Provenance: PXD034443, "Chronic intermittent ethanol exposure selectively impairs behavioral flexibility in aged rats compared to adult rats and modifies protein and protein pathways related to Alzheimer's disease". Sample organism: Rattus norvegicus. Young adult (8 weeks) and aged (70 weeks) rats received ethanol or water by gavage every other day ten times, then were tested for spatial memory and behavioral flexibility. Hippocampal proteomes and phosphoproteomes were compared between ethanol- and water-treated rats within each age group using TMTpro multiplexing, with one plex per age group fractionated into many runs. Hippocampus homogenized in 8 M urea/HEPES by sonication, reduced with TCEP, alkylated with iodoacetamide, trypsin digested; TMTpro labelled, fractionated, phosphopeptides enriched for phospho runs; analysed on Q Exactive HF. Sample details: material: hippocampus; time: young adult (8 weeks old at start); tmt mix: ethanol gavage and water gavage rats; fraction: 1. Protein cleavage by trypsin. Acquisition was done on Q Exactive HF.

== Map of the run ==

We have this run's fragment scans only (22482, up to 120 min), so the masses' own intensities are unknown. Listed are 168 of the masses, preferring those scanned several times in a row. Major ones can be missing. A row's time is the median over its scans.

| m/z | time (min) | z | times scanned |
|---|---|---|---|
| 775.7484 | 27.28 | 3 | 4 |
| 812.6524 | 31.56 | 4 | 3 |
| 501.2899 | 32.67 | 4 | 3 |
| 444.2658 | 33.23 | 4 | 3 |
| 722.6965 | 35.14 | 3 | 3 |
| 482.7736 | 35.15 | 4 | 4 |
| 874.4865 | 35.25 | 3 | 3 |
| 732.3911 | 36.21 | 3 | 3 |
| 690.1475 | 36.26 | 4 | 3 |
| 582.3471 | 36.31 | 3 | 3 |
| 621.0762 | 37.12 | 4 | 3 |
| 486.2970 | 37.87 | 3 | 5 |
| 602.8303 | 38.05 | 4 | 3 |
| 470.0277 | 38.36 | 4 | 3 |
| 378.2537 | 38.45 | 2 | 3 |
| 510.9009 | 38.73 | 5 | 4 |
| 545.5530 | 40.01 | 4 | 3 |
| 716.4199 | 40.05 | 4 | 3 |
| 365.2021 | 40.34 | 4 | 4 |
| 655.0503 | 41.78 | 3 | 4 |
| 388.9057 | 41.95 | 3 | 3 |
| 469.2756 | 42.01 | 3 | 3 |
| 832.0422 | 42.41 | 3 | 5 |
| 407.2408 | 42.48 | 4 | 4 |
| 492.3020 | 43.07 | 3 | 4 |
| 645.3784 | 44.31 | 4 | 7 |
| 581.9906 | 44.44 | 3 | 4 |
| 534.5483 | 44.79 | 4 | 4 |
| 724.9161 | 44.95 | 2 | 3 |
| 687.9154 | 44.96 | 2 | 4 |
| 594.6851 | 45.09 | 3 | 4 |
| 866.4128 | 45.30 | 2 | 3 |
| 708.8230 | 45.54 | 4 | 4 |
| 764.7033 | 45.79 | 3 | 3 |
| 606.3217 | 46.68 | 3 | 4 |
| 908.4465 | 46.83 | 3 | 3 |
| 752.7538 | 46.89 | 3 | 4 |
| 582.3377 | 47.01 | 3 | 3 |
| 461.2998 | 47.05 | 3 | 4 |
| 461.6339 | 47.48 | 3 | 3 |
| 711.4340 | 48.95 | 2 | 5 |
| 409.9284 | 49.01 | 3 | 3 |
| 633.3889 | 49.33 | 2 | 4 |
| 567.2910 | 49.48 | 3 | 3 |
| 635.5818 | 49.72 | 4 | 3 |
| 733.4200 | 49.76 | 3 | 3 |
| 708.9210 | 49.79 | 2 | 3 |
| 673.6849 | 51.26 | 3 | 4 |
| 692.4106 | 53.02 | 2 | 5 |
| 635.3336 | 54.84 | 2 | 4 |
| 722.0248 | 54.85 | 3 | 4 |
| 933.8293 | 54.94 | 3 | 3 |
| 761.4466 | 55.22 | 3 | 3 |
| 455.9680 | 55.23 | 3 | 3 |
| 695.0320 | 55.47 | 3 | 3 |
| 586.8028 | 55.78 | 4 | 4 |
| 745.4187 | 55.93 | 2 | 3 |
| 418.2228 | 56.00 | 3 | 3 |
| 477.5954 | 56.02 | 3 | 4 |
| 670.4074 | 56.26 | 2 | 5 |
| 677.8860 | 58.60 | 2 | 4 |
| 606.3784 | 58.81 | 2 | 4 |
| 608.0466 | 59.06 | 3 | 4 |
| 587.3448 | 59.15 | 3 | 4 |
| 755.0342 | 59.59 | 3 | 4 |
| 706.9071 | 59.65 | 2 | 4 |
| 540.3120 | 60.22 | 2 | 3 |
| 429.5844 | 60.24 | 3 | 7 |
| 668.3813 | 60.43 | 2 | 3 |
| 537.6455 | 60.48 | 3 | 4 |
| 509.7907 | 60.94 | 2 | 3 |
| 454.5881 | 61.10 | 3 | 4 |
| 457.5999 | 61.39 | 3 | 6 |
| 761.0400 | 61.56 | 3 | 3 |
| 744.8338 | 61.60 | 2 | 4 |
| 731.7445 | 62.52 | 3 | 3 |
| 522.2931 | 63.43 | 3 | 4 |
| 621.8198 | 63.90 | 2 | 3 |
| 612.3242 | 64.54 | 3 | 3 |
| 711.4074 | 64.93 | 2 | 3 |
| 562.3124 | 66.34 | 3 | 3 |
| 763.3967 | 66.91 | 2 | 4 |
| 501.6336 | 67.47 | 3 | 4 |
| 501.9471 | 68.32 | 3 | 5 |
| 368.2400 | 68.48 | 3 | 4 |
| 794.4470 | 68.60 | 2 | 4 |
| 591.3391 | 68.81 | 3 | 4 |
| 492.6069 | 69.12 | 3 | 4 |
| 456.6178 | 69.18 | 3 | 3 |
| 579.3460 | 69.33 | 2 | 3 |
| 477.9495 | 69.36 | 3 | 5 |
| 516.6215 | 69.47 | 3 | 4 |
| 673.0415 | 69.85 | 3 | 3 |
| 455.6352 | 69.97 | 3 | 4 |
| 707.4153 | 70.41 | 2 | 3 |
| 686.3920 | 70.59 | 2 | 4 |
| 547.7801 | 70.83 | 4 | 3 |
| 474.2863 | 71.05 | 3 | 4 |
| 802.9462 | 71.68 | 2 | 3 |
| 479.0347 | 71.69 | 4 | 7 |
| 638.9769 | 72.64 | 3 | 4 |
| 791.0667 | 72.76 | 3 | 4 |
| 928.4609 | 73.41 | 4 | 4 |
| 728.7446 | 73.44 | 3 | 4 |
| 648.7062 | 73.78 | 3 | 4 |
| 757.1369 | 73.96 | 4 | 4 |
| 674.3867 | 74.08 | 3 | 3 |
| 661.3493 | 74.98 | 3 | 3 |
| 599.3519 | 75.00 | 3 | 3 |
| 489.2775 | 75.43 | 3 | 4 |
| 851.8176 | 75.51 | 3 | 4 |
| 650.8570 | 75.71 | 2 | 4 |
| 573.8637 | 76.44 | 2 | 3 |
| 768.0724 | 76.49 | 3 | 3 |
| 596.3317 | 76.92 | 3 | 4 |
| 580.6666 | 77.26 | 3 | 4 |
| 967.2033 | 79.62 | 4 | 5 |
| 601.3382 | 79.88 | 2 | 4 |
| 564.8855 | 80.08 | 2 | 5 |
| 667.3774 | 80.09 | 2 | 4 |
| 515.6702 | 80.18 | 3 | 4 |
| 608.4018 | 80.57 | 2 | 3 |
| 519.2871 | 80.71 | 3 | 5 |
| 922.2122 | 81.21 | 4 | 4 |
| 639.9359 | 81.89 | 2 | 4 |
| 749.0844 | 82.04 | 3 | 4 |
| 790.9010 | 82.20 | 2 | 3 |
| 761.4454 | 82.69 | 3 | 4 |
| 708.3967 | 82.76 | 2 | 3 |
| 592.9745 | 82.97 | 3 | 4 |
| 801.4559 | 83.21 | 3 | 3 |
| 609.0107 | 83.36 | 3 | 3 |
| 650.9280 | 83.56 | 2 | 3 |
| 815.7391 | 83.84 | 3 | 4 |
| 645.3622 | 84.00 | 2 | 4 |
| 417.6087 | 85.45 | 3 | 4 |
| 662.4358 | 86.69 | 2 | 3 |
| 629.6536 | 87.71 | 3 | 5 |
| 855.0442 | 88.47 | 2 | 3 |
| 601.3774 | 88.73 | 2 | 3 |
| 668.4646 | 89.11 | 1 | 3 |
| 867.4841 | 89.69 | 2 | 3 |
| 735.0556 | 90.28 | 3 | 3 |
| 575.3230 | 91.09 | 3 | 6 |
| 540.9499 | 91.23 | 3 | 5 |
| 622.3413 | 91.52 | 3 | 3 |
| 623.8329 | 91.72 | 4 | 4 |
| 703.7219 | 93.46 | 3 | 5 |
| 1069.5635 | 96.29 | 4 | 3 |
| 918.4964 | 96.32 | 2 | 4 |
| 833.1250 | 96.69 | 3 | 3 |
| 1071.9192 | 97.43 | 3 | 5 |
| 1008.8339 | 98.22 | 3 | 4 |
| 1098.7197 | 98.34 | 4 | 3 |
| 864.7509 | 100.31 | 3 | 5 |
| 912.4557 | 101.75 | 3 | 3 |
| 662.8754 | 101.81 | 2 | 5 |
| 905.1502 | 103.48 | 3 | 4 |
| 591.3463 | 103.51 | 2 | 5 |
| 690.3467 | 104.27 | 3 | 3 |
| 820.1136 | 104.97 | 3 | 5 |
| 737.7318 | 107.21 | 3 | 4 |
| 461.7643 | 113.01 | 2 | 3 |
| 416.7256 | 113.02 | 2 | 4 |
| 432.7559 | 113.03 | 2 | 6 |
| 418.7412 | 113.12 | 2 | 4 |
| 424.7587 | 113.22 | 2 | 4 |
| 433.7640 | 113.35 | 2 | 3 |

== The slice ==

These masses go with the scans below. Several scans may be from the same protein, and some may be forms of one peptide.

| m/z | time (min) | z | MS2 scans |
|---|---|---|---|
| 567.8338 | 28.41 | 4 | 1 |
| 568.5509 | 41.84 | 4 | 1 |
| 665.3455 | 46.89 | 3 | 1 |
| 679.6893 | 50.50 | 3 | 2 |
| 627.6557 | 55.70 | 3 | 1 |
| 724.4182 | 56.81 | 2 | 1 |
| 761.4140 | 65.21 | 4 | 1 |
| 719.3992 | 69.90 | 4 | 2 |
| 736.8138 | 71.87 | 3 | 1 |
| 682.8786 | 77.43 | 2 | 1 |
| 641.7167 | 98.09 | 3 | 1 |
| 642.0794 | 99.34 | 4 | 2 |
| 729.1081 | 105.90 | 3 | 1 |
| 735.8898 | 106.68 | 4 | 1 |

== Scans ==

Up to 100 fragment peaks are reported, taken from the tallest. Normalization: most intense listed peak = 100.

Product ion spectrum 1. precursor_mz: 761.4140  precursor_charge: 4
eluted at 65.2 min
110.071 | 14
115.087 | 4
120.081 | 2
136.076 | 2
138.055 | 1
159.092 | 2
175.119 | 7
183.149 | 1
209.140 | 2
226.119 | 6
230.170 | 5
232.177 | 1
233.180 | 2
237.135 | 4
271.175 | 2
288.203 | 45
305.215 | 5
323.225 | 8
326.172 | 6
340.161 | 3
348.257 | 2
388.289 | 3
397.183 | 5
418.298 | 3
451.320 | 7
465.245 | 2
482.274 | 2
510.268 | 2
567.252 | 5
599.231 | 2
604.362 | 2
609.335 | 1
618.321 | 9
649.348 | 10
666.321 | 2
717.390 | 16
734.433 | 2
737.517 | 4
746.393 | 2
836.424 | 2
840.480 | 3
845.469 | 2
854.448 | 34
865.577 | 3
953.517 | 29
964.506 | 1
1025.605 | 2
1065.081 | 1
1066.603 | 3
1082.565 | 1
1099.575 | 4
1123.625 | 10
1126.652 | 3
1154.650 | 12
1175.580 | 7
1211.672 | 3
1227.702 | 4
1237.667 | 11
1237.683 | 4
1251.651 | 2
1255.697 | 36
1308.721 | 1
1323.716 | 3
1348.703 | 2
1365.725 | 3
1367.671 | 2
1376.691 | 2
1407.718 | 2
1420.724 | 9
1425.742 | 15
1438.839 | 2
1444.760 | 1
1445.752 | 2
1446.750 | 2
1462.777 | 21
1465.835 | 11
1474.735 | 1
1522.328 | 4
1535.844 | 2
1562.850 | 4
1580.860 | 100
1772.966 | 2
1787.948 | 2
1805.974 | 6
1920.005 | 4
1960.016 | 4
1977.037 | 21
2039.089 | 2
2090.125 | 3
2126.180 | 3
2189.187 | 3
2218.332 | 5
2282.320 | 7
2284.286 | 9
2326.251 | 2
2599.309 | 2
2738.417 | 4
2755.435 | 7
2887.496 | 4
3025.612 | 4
Peptide call: [TMTpro]-K[TMTpro]QC[Carbamidomethyl]ETPLDPQNGIVHVNTDIR
ID confidence: 99%
Source protein: Complement component receptor 1-like protein (Cr1l, Q63135)
Labelled peaks: imm(H) = 110.071, y1 = 175.119, internal-VH-28 = 209.140, internal-PQ = 226.119, internal-VH = 237.135, y2-17 = 271.175, y2 = 288.203, tag ion = 305.215, internal-PLD = 326.172, internal-PQN = 340.161, internal-PQNG = 397.183, internal-PQNGI = 510.268, internal-PQNGIV = 609.335, y5 = 618.321, y6 = 717.390, b1 = 737.517, y7 = 854.448, b2 = 865.577, y8 = 953.517, b3 = 1025.605, y9 = 1066.603, y10 = 1123.625, a4 = 1126.652, b4 = 1154.650, a5 = 1227.702, y11 = 1237.667, b5-18 = 1237.683, b5 = 1255.697, y12-17 = 1348.703, y12 = 1365.725, y13-18 = 1444.760, y13-17 = 1445.752, y13-17 iso1 = 1446.750, y13 = 1462.777, b7 = 1465.835, b8-18 = 1562.850, b8 = 1580.860, y16 = 1787.948, b10 = 1805.974, b11 = 1920.005, b12-17 = 1960.016, b12 = 1977.037, b13 = 2090.125, b14 = 2189.187, b15 = 2326.251, b19-17 = 2738.417, b19 = 2755.435

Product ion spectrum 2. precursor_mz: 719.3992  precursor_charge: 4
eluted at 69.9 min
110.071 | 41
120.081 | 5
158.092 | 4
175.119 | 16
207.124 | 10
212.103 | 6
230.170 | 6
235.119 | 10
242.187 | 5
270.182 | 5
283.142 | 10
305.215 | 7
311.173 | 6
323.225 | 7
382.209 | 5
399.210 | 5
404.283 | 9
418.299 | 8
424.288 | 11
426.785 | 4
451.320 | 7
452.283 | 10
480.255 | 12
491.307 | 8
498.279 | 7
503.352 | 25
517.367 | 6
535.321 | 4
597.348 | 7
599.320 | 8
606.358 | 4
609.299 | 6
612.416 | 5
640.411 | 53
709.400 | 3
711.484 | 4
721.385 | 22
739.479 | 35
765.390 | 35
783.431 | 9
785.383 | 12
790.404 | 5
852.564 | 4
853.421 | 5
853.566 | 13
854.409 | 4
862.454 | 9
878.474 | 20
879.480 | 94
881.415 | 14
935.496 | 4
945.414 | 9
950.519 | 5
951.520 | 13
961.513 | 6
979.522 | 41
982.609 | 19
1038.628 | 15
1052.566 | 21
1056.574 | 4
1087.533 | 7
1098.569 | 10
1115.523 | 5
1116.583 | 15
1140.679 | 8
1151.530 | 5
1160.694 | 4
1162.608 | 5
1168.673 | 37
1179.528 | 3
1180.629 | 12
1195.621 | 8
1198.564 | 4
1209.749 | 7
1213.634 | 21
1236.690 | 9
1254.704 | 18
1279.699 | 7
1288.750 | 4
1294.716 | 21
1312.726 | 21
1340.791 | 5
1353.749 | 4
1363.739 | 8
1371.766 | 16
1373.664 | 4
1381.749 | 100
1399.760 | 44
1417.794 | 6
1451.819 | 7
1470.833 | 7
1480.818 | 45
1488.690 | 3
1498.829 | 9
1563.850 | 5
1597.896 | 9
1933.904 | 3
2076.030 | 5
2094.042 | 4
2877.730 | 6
Peptide call: [TMTpro]-VVHVLEGESGSVVVQTAPGQVVSHR
ID confidence: 99%
Source protein: Hyaluronan and proteoglycan link protein 4 (Hapln4, A0ABK0LGA2)
Labelled peaks: imm(H) = 110.071, y1-17 = 158.092, y1 = 175.119, internal-PGQ = 283.142, tag ion = 305.215, internal-PGQV = 382.209, y3 = 399.210, b1 = 404.283, b5^2 = 426.785, b6^2 = 491.307, y4 = 498.279, b2 = 503.352, y5 = 597.348, a3 = 612.416, b3 = 640.411, a4 = 711.484, b4 = 739.479, b5 = 852.564, y8-17 = 862.454, y8 = 879.480, y9 = 950.519, b7 = 1038.628, y11-17 = 1162.608, b9-18 = 1236.690, b9 = 1254.704, y15 = 1563.850

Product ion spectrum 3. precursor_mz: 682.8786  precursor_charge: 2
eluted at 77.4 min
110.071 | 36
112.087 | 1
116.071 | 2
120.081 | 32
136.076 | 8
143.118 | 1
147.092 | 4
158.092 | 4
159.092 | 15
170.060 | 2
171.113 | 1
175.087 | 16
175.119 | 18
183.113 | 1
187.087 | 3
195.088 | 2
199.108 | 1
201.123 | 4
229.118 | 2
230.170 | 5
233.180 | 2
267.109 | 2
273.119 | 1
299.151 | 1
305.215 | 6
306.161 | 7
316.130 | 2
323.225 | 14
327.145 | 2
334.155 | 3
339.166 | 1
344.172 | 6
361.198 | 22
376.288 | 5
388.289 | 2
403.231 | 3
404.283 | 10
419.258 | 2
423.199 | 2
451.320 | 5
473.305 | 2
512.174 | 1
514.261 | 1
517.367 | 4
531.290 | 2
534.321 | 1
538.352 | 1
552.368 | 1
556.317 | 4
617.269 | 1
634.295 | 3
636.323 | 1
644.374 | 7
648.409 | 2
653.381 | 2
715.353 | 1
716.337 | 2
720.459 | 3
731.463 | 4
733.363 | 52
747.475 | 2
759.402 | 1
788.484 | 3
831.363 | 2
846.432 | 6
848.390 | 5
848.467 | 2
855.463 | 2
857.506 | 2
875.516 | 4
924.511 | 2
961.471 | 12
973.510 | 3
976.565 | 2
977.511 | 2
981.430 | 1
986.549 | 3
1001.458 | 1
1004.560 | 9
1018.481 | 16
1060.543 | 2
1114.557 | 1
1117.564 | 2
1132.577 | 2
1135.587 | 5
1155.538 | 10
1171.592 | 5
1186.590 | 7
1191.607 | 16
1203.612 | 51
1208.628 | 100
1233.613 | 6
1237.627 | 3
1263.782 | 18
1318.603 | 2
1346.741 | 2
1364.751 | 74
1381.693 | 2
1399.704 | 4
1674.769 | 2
Peptide call: [TMTpro]-VIDVGSEWR
ID confidence: 99%
Source protein: Transcription initiation factor IIB (Gtf2b, P62916)
Labelled peaks: imm(R-17) = 112.087, y1-17 = 158.092, imm(W) = 159.092, y1 = 175.119, tag ion = 305.215, y2-17 = 344.172, y2 = 361.198, a1 = 376.288, b1 = 404.283, b2 = 517.367, y5-17 = 617.269, y5 = 634.295, y6-18 = 715.353, y6-17 = 716.337, b4 = 731.463, y6 = 733.363, b5 = 788.484, y7-17 = 831.363, y7 = 848.390, b6-18 = 857.506, b6 = 875.516, y8 = 961.471, a7 = 976.565, b7-18 = 986.549, b7 = 1004.560, p = 1364.751

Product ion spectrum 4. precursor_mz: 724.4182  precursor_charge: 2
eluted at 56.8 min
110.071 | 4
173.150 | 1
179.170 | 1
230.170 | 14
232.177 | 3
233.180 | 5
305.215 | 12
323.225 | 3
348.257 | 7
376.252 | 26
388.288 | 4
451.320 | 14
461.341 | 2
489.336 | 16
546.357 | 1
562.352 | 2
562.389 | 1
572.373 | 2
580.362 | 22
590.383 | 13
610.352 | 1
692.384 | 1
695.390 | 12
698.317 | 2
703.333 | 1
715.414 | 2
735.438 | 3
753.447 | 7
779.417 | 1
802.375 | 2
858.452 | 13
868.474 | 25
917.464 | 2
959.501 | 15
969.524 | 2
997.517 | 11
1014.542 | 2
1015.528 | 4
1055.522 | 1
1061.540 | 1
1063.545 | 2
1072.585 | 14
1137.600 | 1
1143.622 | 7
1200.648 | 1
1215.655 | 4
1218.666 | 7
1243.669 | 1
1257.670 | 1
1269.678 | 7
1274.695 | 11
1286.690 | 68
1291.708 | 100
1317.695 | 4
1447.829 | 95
Peptide call: [TMTpro]-ALTYDEK[TMTpro]
ID confidence: 99%
Source protein: Tubulin-specific chaperone D (Tbcd, A0A8I5ZJB6)
Labelled peaks: tag ion = 305.215, a1 = 348.257, b1 = 376.252, y1 = 451.320, a2 = 461.341, b2 = 489.336, y2-18 = 562.352, a3 = 562.389, b3-18 = 572.373, y2 = 580.362, b3 = 590.383, y3 = 695.390, p-18^2 = 715.414, b4-18 = 735.438, b4 = 753.447, y4 = 858.452, b5 = 868.474, y5 = 959.501, a6 = 969.524, b6 = 997.517, y6 = 1072.585, p = 1447.829

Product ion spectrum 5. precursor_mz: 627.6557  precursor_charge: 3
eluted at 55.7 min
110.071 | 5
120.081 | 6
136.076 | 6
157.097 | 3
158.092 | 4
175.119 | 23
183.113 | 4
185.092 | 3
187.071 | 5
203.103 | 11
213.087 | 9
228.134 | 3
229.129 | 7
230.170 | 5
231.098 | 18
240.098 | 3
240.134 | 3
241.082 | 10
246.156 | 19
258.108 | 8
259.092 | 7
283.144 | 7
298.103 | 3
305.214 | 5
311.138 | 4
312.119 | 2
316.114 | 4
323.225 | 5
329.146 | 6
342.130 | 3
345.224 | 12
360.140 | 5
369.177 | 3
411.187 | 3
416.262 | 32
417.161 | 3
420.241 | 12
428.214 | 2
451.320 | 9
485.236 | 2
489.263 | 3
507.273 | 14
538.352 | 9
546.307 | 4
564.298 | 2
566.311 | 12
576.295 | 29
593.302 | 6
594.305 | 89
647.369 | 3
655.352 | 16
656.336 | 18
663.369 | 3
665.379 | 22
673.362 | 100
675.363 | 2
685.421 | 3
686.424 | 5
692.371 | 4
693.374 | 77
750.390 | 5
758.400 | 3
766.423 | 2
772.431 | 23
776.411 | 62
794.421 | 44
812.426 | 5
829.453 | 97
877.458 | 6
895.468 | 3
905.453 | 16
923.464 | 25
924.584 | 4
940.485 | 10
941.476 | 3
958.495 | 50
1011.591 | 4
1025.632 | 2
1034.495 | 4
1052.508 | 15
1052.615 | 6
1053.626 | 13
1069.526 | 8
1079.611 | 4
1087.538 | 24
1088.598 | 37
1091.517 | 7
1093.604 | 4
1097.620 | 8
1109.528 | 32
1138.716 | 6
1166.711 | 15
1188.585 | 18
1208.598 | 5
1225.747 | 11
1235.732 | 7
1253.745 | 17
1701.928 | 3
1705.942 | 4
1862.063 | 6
Peptide call: [TMTpro]-DSSVTEEGVQEAVAR
ID confidence: 99%
Source protein: Malonyl-CoA-acyl carrier protein transacylase (Mcat, D3ZPF2)
Labelled peaks: internal-GV = 157.097, y1-17 = 158.092, y1 = 175.119, internal-EG = 187.071, internal-TE-28 = 203.103, internal-TE-18 = 213.087, internal-VQ = 228.134, y2-17 = 229.129, internal-TE = 231.098, internal-QE-18 = 240.098, internal-EE-18 = 241.082, y2 = 246.156, internal-QE = 258.108, internal-EE = 259.092, internal-EEG-18 = 298.103, tag ion = 305.214, internal-EEG = 316.114, internal-QEA = 329.146, internal-TEE-18 = 342.130, y3 = 345.224, internal-TEE = 360.140, y4 = 416.262, internal-TEEG = 417.161, b1 = 420.241, internal-VQEA = 428.214, b2-18 = 489.263, b2 = 507.273, a3 = 566.311, b3-18 = 576.295, b3 = 594.305, y6-18 = 655.352, y6-17 = 656.336, a4 = 665.379, y6 = 673.362, b4-18 = 675.363, b4 = 693.374, a5 = 766.423, y7 = 772.431, b5-18 = 776.411, b5 = 794.421, y8-17 = 812.426, y8 = 829.453, a6 = 895.468, b6-18 = 905.453, b6 = 923.464, y9-18 = 940.485, y9-17 = 941.476, y9 = 958.495, b7-18 = 1034.495, b7 = 1052.508, y10-18 = 1069.526, y10 = 1087.538, b8-18 = 1091.517, b8 = 1109.528, y11 = 1188.585, b9 = 1208.598

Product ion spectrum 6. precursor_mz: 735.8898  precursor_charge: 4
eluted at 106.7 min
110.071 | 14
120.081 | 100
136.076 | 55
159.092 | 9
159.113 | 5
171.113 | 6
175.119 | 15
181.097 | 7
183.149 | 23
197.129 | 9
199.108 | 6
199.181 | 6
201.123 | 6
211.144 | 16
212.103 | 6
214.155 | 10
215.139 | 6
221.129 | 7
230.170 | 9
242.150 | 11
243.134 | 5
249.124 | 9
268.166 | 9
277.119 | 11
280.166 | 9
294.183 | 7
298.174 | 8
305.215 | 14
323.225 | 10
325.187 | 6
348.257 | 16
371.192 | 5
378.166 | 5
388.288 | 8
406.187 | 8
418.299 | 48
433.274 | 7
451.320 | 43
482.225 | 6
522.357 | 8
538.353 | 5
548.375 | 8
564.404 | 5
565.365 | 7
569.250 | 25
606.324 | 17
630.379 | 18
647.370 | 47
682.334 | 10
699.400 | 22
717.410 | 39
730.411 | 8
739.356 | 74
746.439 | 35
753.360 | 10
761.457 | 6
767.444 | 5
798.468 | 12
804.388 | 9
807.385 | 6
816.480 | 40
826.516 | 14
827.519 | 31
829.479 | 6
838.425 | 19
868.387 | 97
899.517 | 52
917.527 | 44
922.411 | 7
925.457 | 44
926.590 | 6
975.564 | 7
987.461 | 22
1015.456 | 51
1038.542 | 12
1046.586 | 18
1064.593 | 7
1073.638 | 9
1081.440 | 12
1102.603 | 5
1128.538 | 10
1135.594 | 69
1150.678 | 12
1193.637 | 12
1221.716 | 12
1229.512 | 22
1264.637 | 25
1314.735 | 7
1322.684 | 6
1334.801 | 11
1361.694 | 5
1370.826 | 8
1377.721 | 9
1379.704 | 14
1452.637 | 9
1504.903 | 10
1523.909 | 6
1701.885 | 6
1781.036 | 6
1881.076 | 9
Peptide call: [TMTpro]-LPDSVTFEEGALIEPLSVGIYAC[Carbamidomethyl]R
ID confidence: 99%
Source protein: Sorbitol dehydrogenase (Sord, P27867)
Labelled peaks: imm(F) = 120.081, imm(Y) = 136.076, internal-GI = 171.113, y1 = 175.119, internal-PL-28 = 183.149, internal-VT = 201.123, internal-PL = 211.144, internal-IE-28 = 215.139, internal-TF-28 = 221.129, internal-GAL = 242.150, internal-IE = 243.134, internal-TF = 249.124, internal-FE = 277.119, internal-PLS-18 = 280.166, internal-PLS = 298.174, tag ion = 305.215, internal-EGAL = 371.192, internal-TFE = 378.166, y3 = 406.187, b1 = 418.299, y4 = 569.250, b3 = 630.379, y5 = 682.334, b4-18 = 699.400, b4 = 717.410, y6 = 739.356, b5-18 = 798.468, b5 = 816.480, y7 = 838.425, b6-18 = 899.517, b6 = 917.527, y8 = 925.457, y9 = 1038.542, b7-18 = 1046.586, b7 = 1064.593, y10 = 1135.594, b8 = 1193.637, y11 = 1264.637, b9 = 1322.684, b10-18 = 1361.694, y12 = 1377.721, b10 = 1379.704

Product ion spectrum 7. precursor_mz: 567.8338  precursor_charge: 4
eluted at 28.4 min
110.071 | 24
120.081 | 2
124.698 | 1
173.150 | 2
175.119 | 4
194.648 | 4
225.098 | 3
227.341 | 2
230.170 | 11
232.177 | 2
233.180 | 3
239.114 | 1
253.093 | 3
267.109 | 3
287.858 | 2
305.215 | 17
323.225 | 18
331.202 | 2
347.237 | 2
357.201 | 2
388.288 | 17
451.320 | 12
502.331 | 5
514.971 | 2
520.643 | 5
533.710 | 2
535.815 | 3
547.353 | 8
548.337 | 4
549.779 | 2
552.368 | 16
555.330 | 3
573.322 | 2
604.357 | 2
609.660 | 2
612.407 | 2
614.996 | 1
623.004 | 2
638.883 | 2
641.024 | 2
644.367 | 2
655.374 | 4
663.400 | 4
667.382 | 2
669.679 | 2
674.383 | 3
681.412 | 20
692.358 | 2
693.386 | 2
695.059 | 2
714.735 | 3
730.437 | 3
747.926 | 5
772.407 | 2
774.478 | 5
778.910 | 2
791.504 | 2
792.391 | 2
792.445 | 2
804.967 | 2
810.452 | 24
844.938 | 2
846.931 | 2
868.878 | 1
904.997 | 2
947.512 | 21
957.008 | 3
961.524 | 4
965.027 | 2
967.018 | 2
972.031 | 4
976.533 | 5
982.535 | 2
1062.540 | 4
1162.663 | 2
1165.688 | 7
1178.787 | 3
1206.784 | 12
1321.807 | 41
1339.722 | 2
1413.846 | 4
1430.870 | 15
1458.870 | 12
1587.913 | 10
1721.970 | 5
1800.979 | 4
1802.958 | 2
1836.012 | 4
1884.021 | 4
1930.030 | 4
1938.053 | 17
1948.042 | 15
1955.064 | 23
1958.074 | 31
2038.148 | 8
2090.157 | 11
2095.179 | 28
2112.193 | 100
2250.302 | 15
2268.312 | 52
Peptide call: [TMTpro]-KNNLK[TMTpro]DHEETK[TMTpro]
ID confidence: 98%
Source protein: Sodium-dependent phosphate transporter 1 (Slc20a1, Q9JJP0)
Labelled peaks: imm(H) = 110.071, tag ion = 305.215, b3^2 = 331.202, y1 = 451.320, b2 = 547.353, y2 = 552.368, b3-17 = 644.367, y3-18 = 663.400, y3 = 681.412, y7^2 = 747.926, b4 = 774.478, y4-18 = 792.445, y4 = 810.452, y5 = 947.512, y6 = 1062.540, a5 = 1178.787, b5 = 1206.784, b6 = 1321.807, a7 = 1430.870, b7 = 1458.870, b8 = 1587.913, y9 = 1721.970, b10-17 = 1800.979, y10 = 1836.012, p = 2268.312

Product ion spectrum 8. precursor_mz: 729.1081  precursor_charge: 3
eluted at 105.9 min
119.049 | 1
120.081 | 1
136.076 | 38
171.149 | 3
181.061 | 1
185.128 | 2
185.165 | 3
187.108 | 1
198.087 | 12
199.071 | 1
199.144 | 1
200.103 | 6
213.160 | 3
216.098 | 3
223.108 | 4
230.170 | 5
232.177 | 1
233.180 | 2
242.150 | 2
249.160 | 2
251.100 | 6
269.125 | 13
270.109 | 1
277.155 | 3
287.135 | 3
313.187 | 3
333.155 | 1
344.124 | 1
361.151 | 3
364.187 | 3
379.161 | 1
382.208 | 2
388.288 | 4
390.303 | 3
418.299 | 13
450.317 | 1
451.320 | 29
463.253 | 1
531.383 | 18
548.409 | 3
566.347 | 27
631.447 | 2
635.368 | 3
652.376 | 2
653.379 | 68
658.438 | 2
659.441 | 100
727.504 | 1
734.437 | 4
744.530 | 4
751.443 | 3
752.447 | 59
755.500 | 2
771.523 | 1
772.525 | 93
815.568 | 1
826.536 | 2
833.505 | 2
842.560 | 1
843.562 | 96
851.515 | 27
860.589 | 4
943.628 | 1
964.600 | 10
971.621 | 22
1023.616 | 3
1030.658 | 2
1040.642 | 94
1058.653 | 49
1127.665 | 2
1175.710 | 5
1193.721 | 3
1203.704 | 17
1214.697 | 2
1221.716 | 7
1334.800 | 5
Peptide call: [TMTpro]-ILQIAQSYLVVSDK[TMTpro]
ID confidence: 99%
Source protein: Tubulin-specific chaperone D (Tbcd, A0A8I5ZJB6)
Labelled peaks: imm(Y) = 136.076, internal-VV-28 = 171.149, internal-IA = 185.128, internal-LV-28 = 185.165, internal-VS = 187.108, internal-QS-18 = 198.087, internal-VV = 199.144, internal-AQ = 200.103, internal-LV = 213.160, internal-QS = 216.098, internal-LQ = 242.150, internal-YL-28 = 249.160, internal-AQS-18 = 269.125, internal-YL = 277.155, internal-AQS = 287.135, internal-QIA = 313.187, internal-QSY-18 = 361.151, internal-SYL = 364.187, internal-QSY = 379.161, a1 = 390.303, b1 = 418.299, y1 = 451.320, internal-SYLV = 463.253, b2 = 531.383, y2 = 566.347, a3 = 631.447, y3-18 = 635.368, y3 = 653.379, b3 = 659.441, y4-18 = 734.437, a4 = 744.530, y4 = 752.447, b4-17 = 755.500, b4 = 772.525, a5 = 815.568, b5-17 = 826.536, y5-18 = 833.505, b5 = 843.562, y5 = 851.515, a6 = 943.628, y6 = 964.600, b6 = 971.621, a7 = 1030.658, b7-18 = 1040.642, b7 = 1058.653, y7 = 1127.665, a8 = 1193.721, b8-18 = 1203.704, y8 = 1214.697, b8 = 1221.716, b9 = 1334.800

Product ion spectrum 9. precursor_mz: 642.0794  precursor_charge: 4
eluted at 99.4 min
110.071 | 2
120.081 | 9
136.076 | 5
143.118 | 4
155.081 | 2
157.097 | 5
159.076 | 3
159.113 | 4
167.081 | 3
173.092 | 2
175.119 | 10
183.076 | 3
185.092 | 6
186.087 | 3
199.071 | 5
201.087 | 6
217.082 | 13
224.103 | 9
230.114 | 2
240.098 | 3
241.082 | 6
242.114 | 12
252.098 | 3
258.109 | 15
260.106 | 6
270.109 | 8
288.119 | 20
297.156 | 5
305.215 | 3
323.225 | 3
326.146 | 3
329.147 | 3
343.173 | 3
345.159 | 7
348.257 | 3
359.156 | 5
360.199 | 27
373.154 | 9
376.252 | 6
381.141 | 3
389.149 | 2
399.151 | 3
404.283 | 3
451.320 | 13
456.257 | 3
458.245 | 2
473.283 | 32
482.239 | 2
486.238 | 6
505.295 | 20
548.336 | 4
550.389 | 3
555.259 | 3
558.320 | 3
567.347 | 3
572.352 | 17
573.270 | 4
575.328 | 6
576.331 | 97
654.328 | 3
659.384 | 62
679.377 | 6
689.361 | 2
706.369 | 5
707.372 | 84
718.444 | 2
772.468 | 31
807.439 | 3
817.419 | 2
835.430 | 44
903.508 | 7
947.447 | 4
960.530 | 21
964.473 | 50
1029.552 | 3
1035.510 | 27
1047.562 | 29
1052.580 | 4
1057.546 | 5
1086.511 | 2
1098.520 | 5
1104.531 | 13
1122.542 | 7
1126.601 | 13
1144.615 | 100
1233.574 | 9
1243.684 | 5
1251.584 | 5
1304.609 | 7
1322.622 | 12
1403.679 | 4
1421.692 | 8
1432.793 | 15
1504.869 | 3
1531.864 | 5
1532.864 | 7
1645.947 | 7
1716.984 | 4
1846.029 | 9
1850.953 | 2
Peptide call: [TMTpro]-AEAMQEASEAVPSGMLSVLGQR
ID confidence: 99%
Source protein: Malonyl-CoA-acyl carrier protein transacylase (Mcat, D3ZPF2)
Labelled peaks: internal-PS-28 = 157.097, internal-AS = 159.076, internal-PS-18 = 167.081, internal-EA-28 = 173.092, y1 = 175.119, internal-EA-18 = 183.076, internal-PS = 185.092, internal-GQ = 186.087, internal-SE-18 = 199.071, internal-EA = 201.087, internal-SE = 217.082, internal-PSG-18 = 224.103, internal-QE-28 = 230.114, internal-QE-18 = 240.098, internal-PSG = 242.114, internal-QE = 258.109, internal-MQ = 260.106, internal-EAS-18 = 270.109, internal-EAS = 288.119, tag ion = 305.215, internal-QEA = 329.147, y3-17 = 343.173, a1 = 348.257, internal-ASEA = 359.156, y3 = 360.199, internal-PSGM = 373.154, b1 = 376.252, internal-MQE = 389.149, y4-17 = 456.257, y4 = 473.283, internal-PSGML = 486.238, b2 = 505.295, a3 = 548.336, b3-18 = 558.320, y5 = 572.352, internal-PSGMLS = 573.270, b3 = 576.331, y6 = 659.384, a4 = 679.377, b4-18 = 689.361, b4 = 707.372, y7 = 772.468, a5 = 807.439, b5-18 = 817.419, b5 = 835.430, y8 = 903.508, b6-17 = 947.447, y9 = 960.530, b6 = 964.473, y10-18 = 1029.552, b7 = 1035.510, y10 = 1047.562, b8-18 = 1104.531, b8 = 1122.542, y11-18 = 1126.601, y11 = 1144.615, b9-18 = 1233.574, y12 = 1243.684, b9 = 1251.584, b10-18 = 1304.609, b10 = 1322.622, b11-18 = 1403.679, b11 = 1421.692

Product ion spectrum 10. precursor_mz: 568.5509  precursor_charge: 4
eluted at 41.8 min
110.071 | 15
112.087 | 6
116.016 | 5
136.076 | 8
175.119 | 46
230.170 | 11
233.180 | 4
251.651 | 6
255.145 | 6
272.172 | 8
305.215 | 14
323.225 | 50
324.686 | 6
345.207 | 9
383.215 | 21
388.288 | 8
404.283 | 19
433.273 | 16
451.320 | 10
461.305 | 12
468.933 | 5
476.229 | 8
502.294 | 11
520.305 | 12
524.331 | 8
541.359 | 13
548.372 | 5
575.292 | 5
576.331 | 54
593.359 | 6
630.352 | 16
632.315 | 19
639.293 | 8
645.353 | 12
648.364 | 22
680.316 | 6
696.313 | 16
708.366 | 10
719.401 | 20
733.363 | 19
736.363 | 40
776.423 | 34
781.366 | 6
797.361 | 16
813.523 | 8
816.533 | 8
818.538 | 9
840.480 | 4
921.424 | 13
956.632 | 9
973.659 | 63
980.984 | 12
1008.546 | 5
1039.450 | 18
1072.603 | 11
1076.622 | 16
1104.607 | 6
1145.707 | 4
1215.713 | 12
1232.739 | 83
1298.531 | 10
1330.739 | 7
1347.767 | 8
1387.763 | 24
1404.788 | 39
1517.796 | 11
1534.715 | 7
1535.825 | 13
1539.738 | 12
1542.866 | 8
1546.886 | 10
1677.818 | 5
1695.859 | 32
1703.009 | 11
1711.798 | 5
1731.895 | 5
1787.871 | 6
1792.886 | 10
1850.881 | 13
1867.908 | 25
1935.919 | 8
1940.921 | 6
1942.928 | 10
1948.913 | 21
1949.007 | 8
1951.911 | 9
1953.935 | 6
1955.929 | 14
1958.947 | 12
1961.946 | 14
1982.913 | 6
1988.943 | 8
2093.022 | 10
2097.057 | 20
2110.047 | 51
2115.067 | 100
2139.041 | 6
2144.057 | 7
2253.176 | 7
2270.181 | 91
Peptide call: [TMTpro]-VGDC[Carbamidomethyl]MGDSGDK[TMTpro]PLRR
ID confidence: 99%
Source protein: Sodium-dependent phosphate transporter 1 (Slc20a1, Q9JJP0)
Labelled peaks: imm(R-17) = 112.087, y1 = 175.119, tag ion = 305.215, b1 = 404.283, b2 = 461.305, y10^3 = 468.933, y4-17 = 524.331, y4 = 541.359, b3 = 576.331, a4 = 708.366, b4 = 736.363, y5-17 = 956.632, y5 = 973.659, b7 = 1039.450, y7 = 1145.707, y8-17 = 1215.713, y8 = 1232.739, b10 = 1298.531, y9-17 = 1330.739, y9 = 1347.767, y10-17 = 1387.763, y10 = 1404.788, y11 = 1535.825, y12 = 1695.859, y13-18 = 1792.886, y14-17 = 1850.881, y14 = 1867.908, b14 = 2097.057
Looks chimeric with: [TMTpro]-GASQAGMTGYGM[Oxidation]PR (3+), giving y2 = 272.172, b2 = 433.273, y4 = 476.229, b3 = 520.305, y5 = 639.293, b4 = 648.364, y6 = 696.313, b5 = 719.401, b6 = 776.423, y7 = 797.361

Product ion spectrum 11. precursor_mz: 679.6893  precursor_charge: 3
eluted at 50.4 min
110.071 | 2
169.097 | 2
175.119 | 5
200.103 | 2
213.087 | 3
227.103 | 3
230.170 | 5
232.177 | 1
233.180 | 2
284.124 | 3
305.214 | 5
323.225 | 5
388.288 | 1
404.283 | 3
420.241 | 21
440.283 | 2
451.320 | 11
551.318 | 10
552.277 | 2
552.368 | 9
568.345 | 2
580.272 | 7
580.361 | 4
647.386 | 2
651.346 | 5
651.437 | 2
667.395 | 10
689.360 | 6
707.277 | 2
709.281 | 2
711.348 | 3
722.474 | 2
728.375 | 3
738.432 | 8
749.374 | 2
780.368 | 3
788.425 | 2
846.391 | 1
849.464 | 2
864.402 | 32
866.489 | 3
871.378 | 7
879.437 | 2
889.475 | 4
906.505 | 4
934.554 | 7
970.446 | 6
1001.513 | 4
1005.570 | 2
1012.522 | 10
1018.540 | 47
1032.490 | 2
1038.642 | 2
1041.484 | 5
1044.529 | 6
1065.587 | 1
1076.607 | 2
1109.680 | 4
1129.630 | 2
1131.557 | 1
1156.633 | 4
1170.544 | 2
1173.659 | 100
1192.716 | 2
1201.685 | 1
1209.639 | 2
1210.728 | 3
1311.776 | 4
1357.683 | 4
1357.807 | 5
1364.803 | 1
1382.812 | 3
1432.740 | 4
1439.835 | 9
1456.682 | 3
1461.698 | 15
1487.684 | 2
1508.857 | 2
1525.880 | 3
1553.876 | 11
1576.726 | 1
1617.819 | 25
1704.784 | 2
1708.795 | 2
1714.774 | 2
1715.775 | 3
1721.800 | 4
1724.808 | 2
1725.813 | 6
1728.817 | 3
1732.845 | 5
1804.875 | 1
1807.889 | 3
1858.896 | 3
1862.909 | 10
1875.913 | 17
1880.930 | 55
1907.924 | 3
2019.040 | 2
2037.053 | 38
Peptide call: [TMTpro]-VM[Oxidation]C[Carbamidomethyl]C[Carbamidomethyl]VAQQASEK[TMTpro] picked at isotope +2
ID confidence: 90%
Source protein: Tubulin-specific chaperone D (Tbcd, A0A8I5ZJB6)
Labelled peaks: tag ion = 305.214, b1 = 404.283, y1 = 451.320, b2 = 551.318, y2 = 580.361, y3 = 667.395, b3 = 711.348, y4 = 738.432, y5-17 = 849.464, y5 = 866.489, b4 = 871.378, b5 = 970.446, b6 = 1041.484, y7 = 1065.587

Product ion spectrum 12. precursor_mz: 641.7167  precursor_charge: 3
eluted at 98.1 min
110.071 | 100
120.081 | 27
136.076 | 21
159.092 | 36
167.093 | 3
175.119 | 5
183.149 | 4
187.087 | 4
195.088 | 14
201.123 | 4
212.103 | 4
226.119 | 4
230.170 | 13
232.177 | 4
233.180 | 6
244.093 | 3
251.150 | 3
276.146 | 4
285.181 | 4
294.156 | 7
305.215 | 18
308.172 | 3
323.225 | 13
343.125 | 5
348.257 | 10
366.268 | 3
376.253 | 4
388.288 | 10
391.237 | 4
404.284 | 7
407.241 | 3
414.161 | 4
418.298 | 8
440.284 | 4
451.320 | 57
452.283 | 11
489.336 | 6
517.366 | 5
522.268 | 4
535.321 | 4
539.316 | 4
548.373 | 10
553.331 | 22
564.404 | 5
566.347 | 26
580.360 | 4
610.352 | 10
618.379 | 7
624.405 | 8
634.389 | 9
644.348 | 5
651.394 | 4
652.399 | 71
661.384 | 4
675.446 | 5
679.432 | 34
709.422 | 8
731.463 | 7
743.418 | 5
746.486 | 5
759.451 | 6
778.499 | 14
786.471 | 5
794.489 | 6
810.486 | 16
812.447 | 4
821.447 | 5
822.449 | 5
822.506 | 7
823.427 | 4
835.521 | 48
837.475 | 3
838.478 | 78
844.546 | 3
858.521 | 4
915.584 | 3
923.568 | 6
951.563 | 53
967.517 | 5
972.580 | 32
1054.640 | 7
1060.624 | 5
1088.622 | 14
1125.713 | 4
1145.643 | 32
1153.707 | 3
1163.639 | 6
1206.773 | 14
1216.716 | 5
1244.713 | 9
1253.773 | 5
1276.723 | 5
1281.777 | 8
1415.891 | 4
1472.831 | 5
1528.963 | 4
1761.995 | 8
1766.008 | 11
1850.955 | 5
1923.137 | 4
Peptide call: [TMTpro]-FTVWLHGVLDK[TMTpro]
ID confidence: 99%
Source protein: Zinc finger CCCH domain-containing protein 14 (Zc3h14, Q7TMD5)
Labelled peaks: imm(H) = 110.071, imm(F) = 120.081, imm(W) = 159.092, internal-HG-28 = 167.093, internal-HG = 195.088, internal-TV = 201.123, internal-LH = 251.150, internal-HGV = 294.156, tag ion = 305.215, internal-LHG = 308.172, internal-LHGV = 407.241, y1 = 451.320, b1 = 452.283, b2-18 = 535.321, b2 = 553.331, y2 = 566.347, a3 = 624.405, b3-18 = 634.389, b3 = 652.399, y3 = 679.432, y4 = 778.499, a4 = 810.486, y5 = 835.521, b4 = 838.478, a5 = 923.568, b5 = 951.563, y6 = 972.580, a6 = 1060.624, b6 = 1088.622, b7 = 1145.643, a8 = 1216.716, b8 = 1244.713, b10 = 1472.831, p = 1923.137

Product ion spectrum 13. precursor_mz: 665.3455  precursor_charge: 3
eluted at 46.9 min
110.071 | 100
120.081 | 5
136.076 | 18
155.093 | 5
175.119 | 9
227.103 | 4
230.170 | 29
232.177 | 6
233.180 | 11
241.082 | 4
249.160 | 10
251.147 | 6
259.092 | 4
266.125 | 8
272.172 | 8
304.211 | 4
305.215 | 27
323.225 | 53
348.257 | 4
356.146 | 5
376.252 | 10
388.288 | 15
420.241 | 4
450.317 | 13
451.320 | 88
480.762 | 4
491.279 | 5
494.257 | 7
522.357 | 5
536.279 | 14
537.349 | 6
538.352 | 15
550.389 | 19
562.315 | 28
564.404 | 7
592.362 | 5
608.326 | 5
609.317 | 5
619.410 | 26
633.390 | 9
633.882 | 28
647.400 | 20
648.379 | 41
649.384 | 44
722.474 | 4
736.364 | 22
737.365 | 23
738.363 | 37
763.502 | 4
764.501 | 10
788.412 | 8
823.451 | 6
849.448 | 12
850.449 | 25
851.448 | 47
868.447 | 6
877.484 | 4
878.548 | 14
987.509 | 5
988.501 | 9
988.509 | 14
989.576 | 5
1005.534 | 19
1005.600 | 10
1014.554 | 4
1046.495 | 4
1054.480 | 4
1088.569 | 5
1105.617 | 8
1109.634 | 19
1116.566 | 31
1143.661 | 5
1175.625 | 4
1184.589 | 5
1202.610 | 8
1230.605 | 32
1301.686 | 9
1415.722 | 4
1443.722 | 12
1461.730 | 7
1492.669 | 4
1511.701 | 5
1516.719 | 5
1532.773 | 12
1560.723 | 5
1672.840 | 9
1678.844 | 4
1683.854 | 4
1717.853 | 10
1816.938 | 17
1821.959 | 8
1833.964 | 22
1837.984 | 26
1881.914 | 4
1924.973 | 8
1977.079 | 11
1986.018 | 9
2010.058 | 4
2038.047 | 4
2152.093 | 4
Peptide call: [TMTpro]-DAAPEEEEEAPAK[TMTpro]
ID confidence: 90%
Source protein: Methionine synthase reductase (Mtrr, Q498R1)
Labelled peaks: tag ion = 305.215, b1 = 420.241, y1 = 451.320, b2 = 491.279, y2 = 522.357, b3 = 562.315, y3 = 619.410, b5 = 788.412, b7 = 1046.495
Looks chimeric with: [TMTpro]-AC[Carbamidomethyl]AELHQNVNVK[TMTpro] (3+), giving b2 = 536.279, y2 = 550.389, b4 = 736.364, y4 = 763.502, b5 = 849.448, y6 = 1005.600

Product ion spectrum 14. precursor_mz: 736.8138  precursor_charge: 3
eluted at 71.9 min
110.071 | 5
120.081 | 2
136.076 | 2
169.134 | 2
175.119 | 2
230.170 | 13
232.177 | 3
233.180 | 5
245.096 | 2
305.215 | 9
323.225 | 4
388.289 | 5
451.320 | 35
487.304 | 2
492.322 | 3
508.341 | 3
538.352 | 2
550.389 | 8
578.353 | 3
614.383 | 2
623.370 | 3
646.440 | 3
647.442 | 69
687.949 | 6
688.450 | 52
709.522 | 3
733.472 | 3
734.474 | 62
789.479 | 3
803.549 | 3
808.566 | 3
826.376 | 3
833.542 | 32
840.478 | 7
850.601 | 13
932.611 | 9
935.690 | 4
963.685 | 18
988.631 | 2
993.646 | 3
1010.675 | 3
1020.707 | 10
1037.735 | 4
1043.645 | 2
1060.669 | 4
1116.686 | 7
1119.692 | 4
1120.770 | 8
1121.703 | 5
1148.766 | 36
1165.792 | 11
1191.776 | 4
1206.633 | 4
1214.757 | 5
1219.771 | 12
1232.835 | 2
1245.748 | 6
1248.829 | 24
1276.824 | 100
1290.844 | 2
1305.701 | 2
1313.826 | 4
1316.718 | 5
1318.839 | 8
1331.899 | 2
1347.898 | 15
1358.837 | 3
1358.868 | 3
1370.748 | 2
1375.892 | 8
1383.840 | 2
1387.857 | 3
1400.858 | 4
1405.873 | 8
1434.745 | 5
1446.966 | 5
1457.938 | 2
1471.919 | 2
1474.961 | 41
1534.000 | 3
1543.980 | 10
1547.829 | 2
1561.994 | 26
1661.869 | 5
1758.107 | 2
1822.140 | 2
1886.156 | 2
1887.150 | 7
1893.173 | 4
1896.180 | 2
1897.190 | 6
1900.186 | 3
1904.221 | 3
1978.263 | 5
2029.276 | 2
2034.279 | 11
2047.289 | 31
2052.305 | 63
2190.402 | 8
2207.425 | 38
Peptide call: [TMTpro]-K[TMTpro]LLGQQVVSPVK[TMTpro]
ID confidence: 99%
Source protein: Malonyl-CoA-acyl carrier protein transacylase (Mcat, D3ZPF2)
Labelled peaks: tag ion = 305.215, y1 = 451.320, y2 = 550.389, y3 = 647.442, b7^2 = 688.450, a1 = 709.522, y4 = 734.474, y5 = 833.542, b2 = 850.601, y6 = 932.611, a3 = 935.690, b3 = 963.685, b4 = 1020.707, y7-17 = 1043.645, y7 = 1060.669, a5 = 1120.770, b5 = 1148.766, y9 = 1245.748, a6 = 1248.829, b6 = 1276.824, a7 = 1347.898, y10 = 1358.837, b7-17 = 1358.868, b7 = 1375.892, a8 = 1446.966, b8-17 = 1457.938, y11 = 1471.919, b8 = 1474.961, a9 = 1534.000, b9-18 = 1543.980, b9 = 1561.994, b11 = 1758.107

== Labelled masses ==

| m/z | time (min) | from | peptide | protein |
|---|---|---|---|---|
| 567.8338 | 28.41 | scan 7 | [TMTpro]-KNNLK[TMTpro]DHEETK[TMTpro] | Slc20a1 |
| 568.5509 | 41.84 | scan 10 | [TMTpro]-VGDC[Carbamidomethyl]MGDSGDK[TMTpro]PLRR | Slc20a1 |
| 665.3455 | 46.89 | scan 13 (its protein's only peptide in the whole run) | [TMTpro]-DAAPEEEEEAPAK[TMTpro] | Mtrr (rests on one peptide) |
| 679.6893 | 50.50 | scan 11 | [TMTpro]-VM[Oxidation]C[Carbamidomethyl]C[Carbamidomethyl]VAQQASEK[TMTpro] picked at isotope +2 | Tbcd |
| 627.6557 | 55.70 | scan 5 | [TMTpro]-DSSVTEEGVQEAVAR | Mcat |
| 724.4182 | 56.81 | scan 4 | [TMTpro]-ALTYDEK[TMTpro] | Tbcd |
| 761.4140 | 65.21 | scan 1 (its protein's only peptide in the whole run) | [TMTpro]-K[TMTpro]QC[Carbamidomethyl]ETPLDPQNGIVHVNTDIR | Cr1l (rests on one peptide) |
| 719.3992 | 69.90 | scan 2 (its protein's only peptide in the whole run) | [TMTpro]-VVHVLEGESGSVVVQTAPGQVVSHR | Hapln4 (rests on one peptide) |
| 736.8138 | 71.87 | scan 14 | [TMTpro]-K[TMTpro]LLGQQVVSPVK[TMTpro] | Mcat |
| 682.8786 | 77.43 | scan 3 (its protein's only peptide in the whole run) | [TMTpro]-VIDVGSEWR | Gtf2b (rests on one peptide) |
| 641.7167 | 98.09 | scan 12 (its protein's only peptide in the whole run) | [TMTpro]-FTVWLHGVLDK[TMTpro] | Zc3h14 (rests on one peptide) |
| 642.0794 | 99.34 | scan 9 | [TMTpro]-AEAMQEASEAVPSGMLSVLGQR | Mcat |
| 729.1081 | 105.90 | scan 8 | [TMTpro]-ILQIAQSYLVVSDK[TMTpro] | Tbcd |
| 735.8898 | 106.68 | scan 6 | [TMTpro]-LPDSVTFEEGALIEPLSVGIYAC[Carbamidomethyl]R | Sord |

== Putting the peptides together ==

- Scans 4, 8 and 11: 3 peptides of Tubulin-specific chaperone D (Tbcd, A0A8I5ZJB6). These scans cover residues 189-202, 449-455 and 904-915 of its 1208 residues.
- Scans 5, 9 and 14: 3 peptides of Malonyl-CoA-acyl carrier protein transacylase (Mcat, D3ZPF2). These scans cover residues 39-53, 176-197 and 311-322 of its 352 residues.
- Scans 7 and 10: 2 peptides of Sodium-dependent phosphate transporter 1 (Slc20a1, Q9JJP0). These scans cover residues 279-289 and 402-416 of its 681 residues.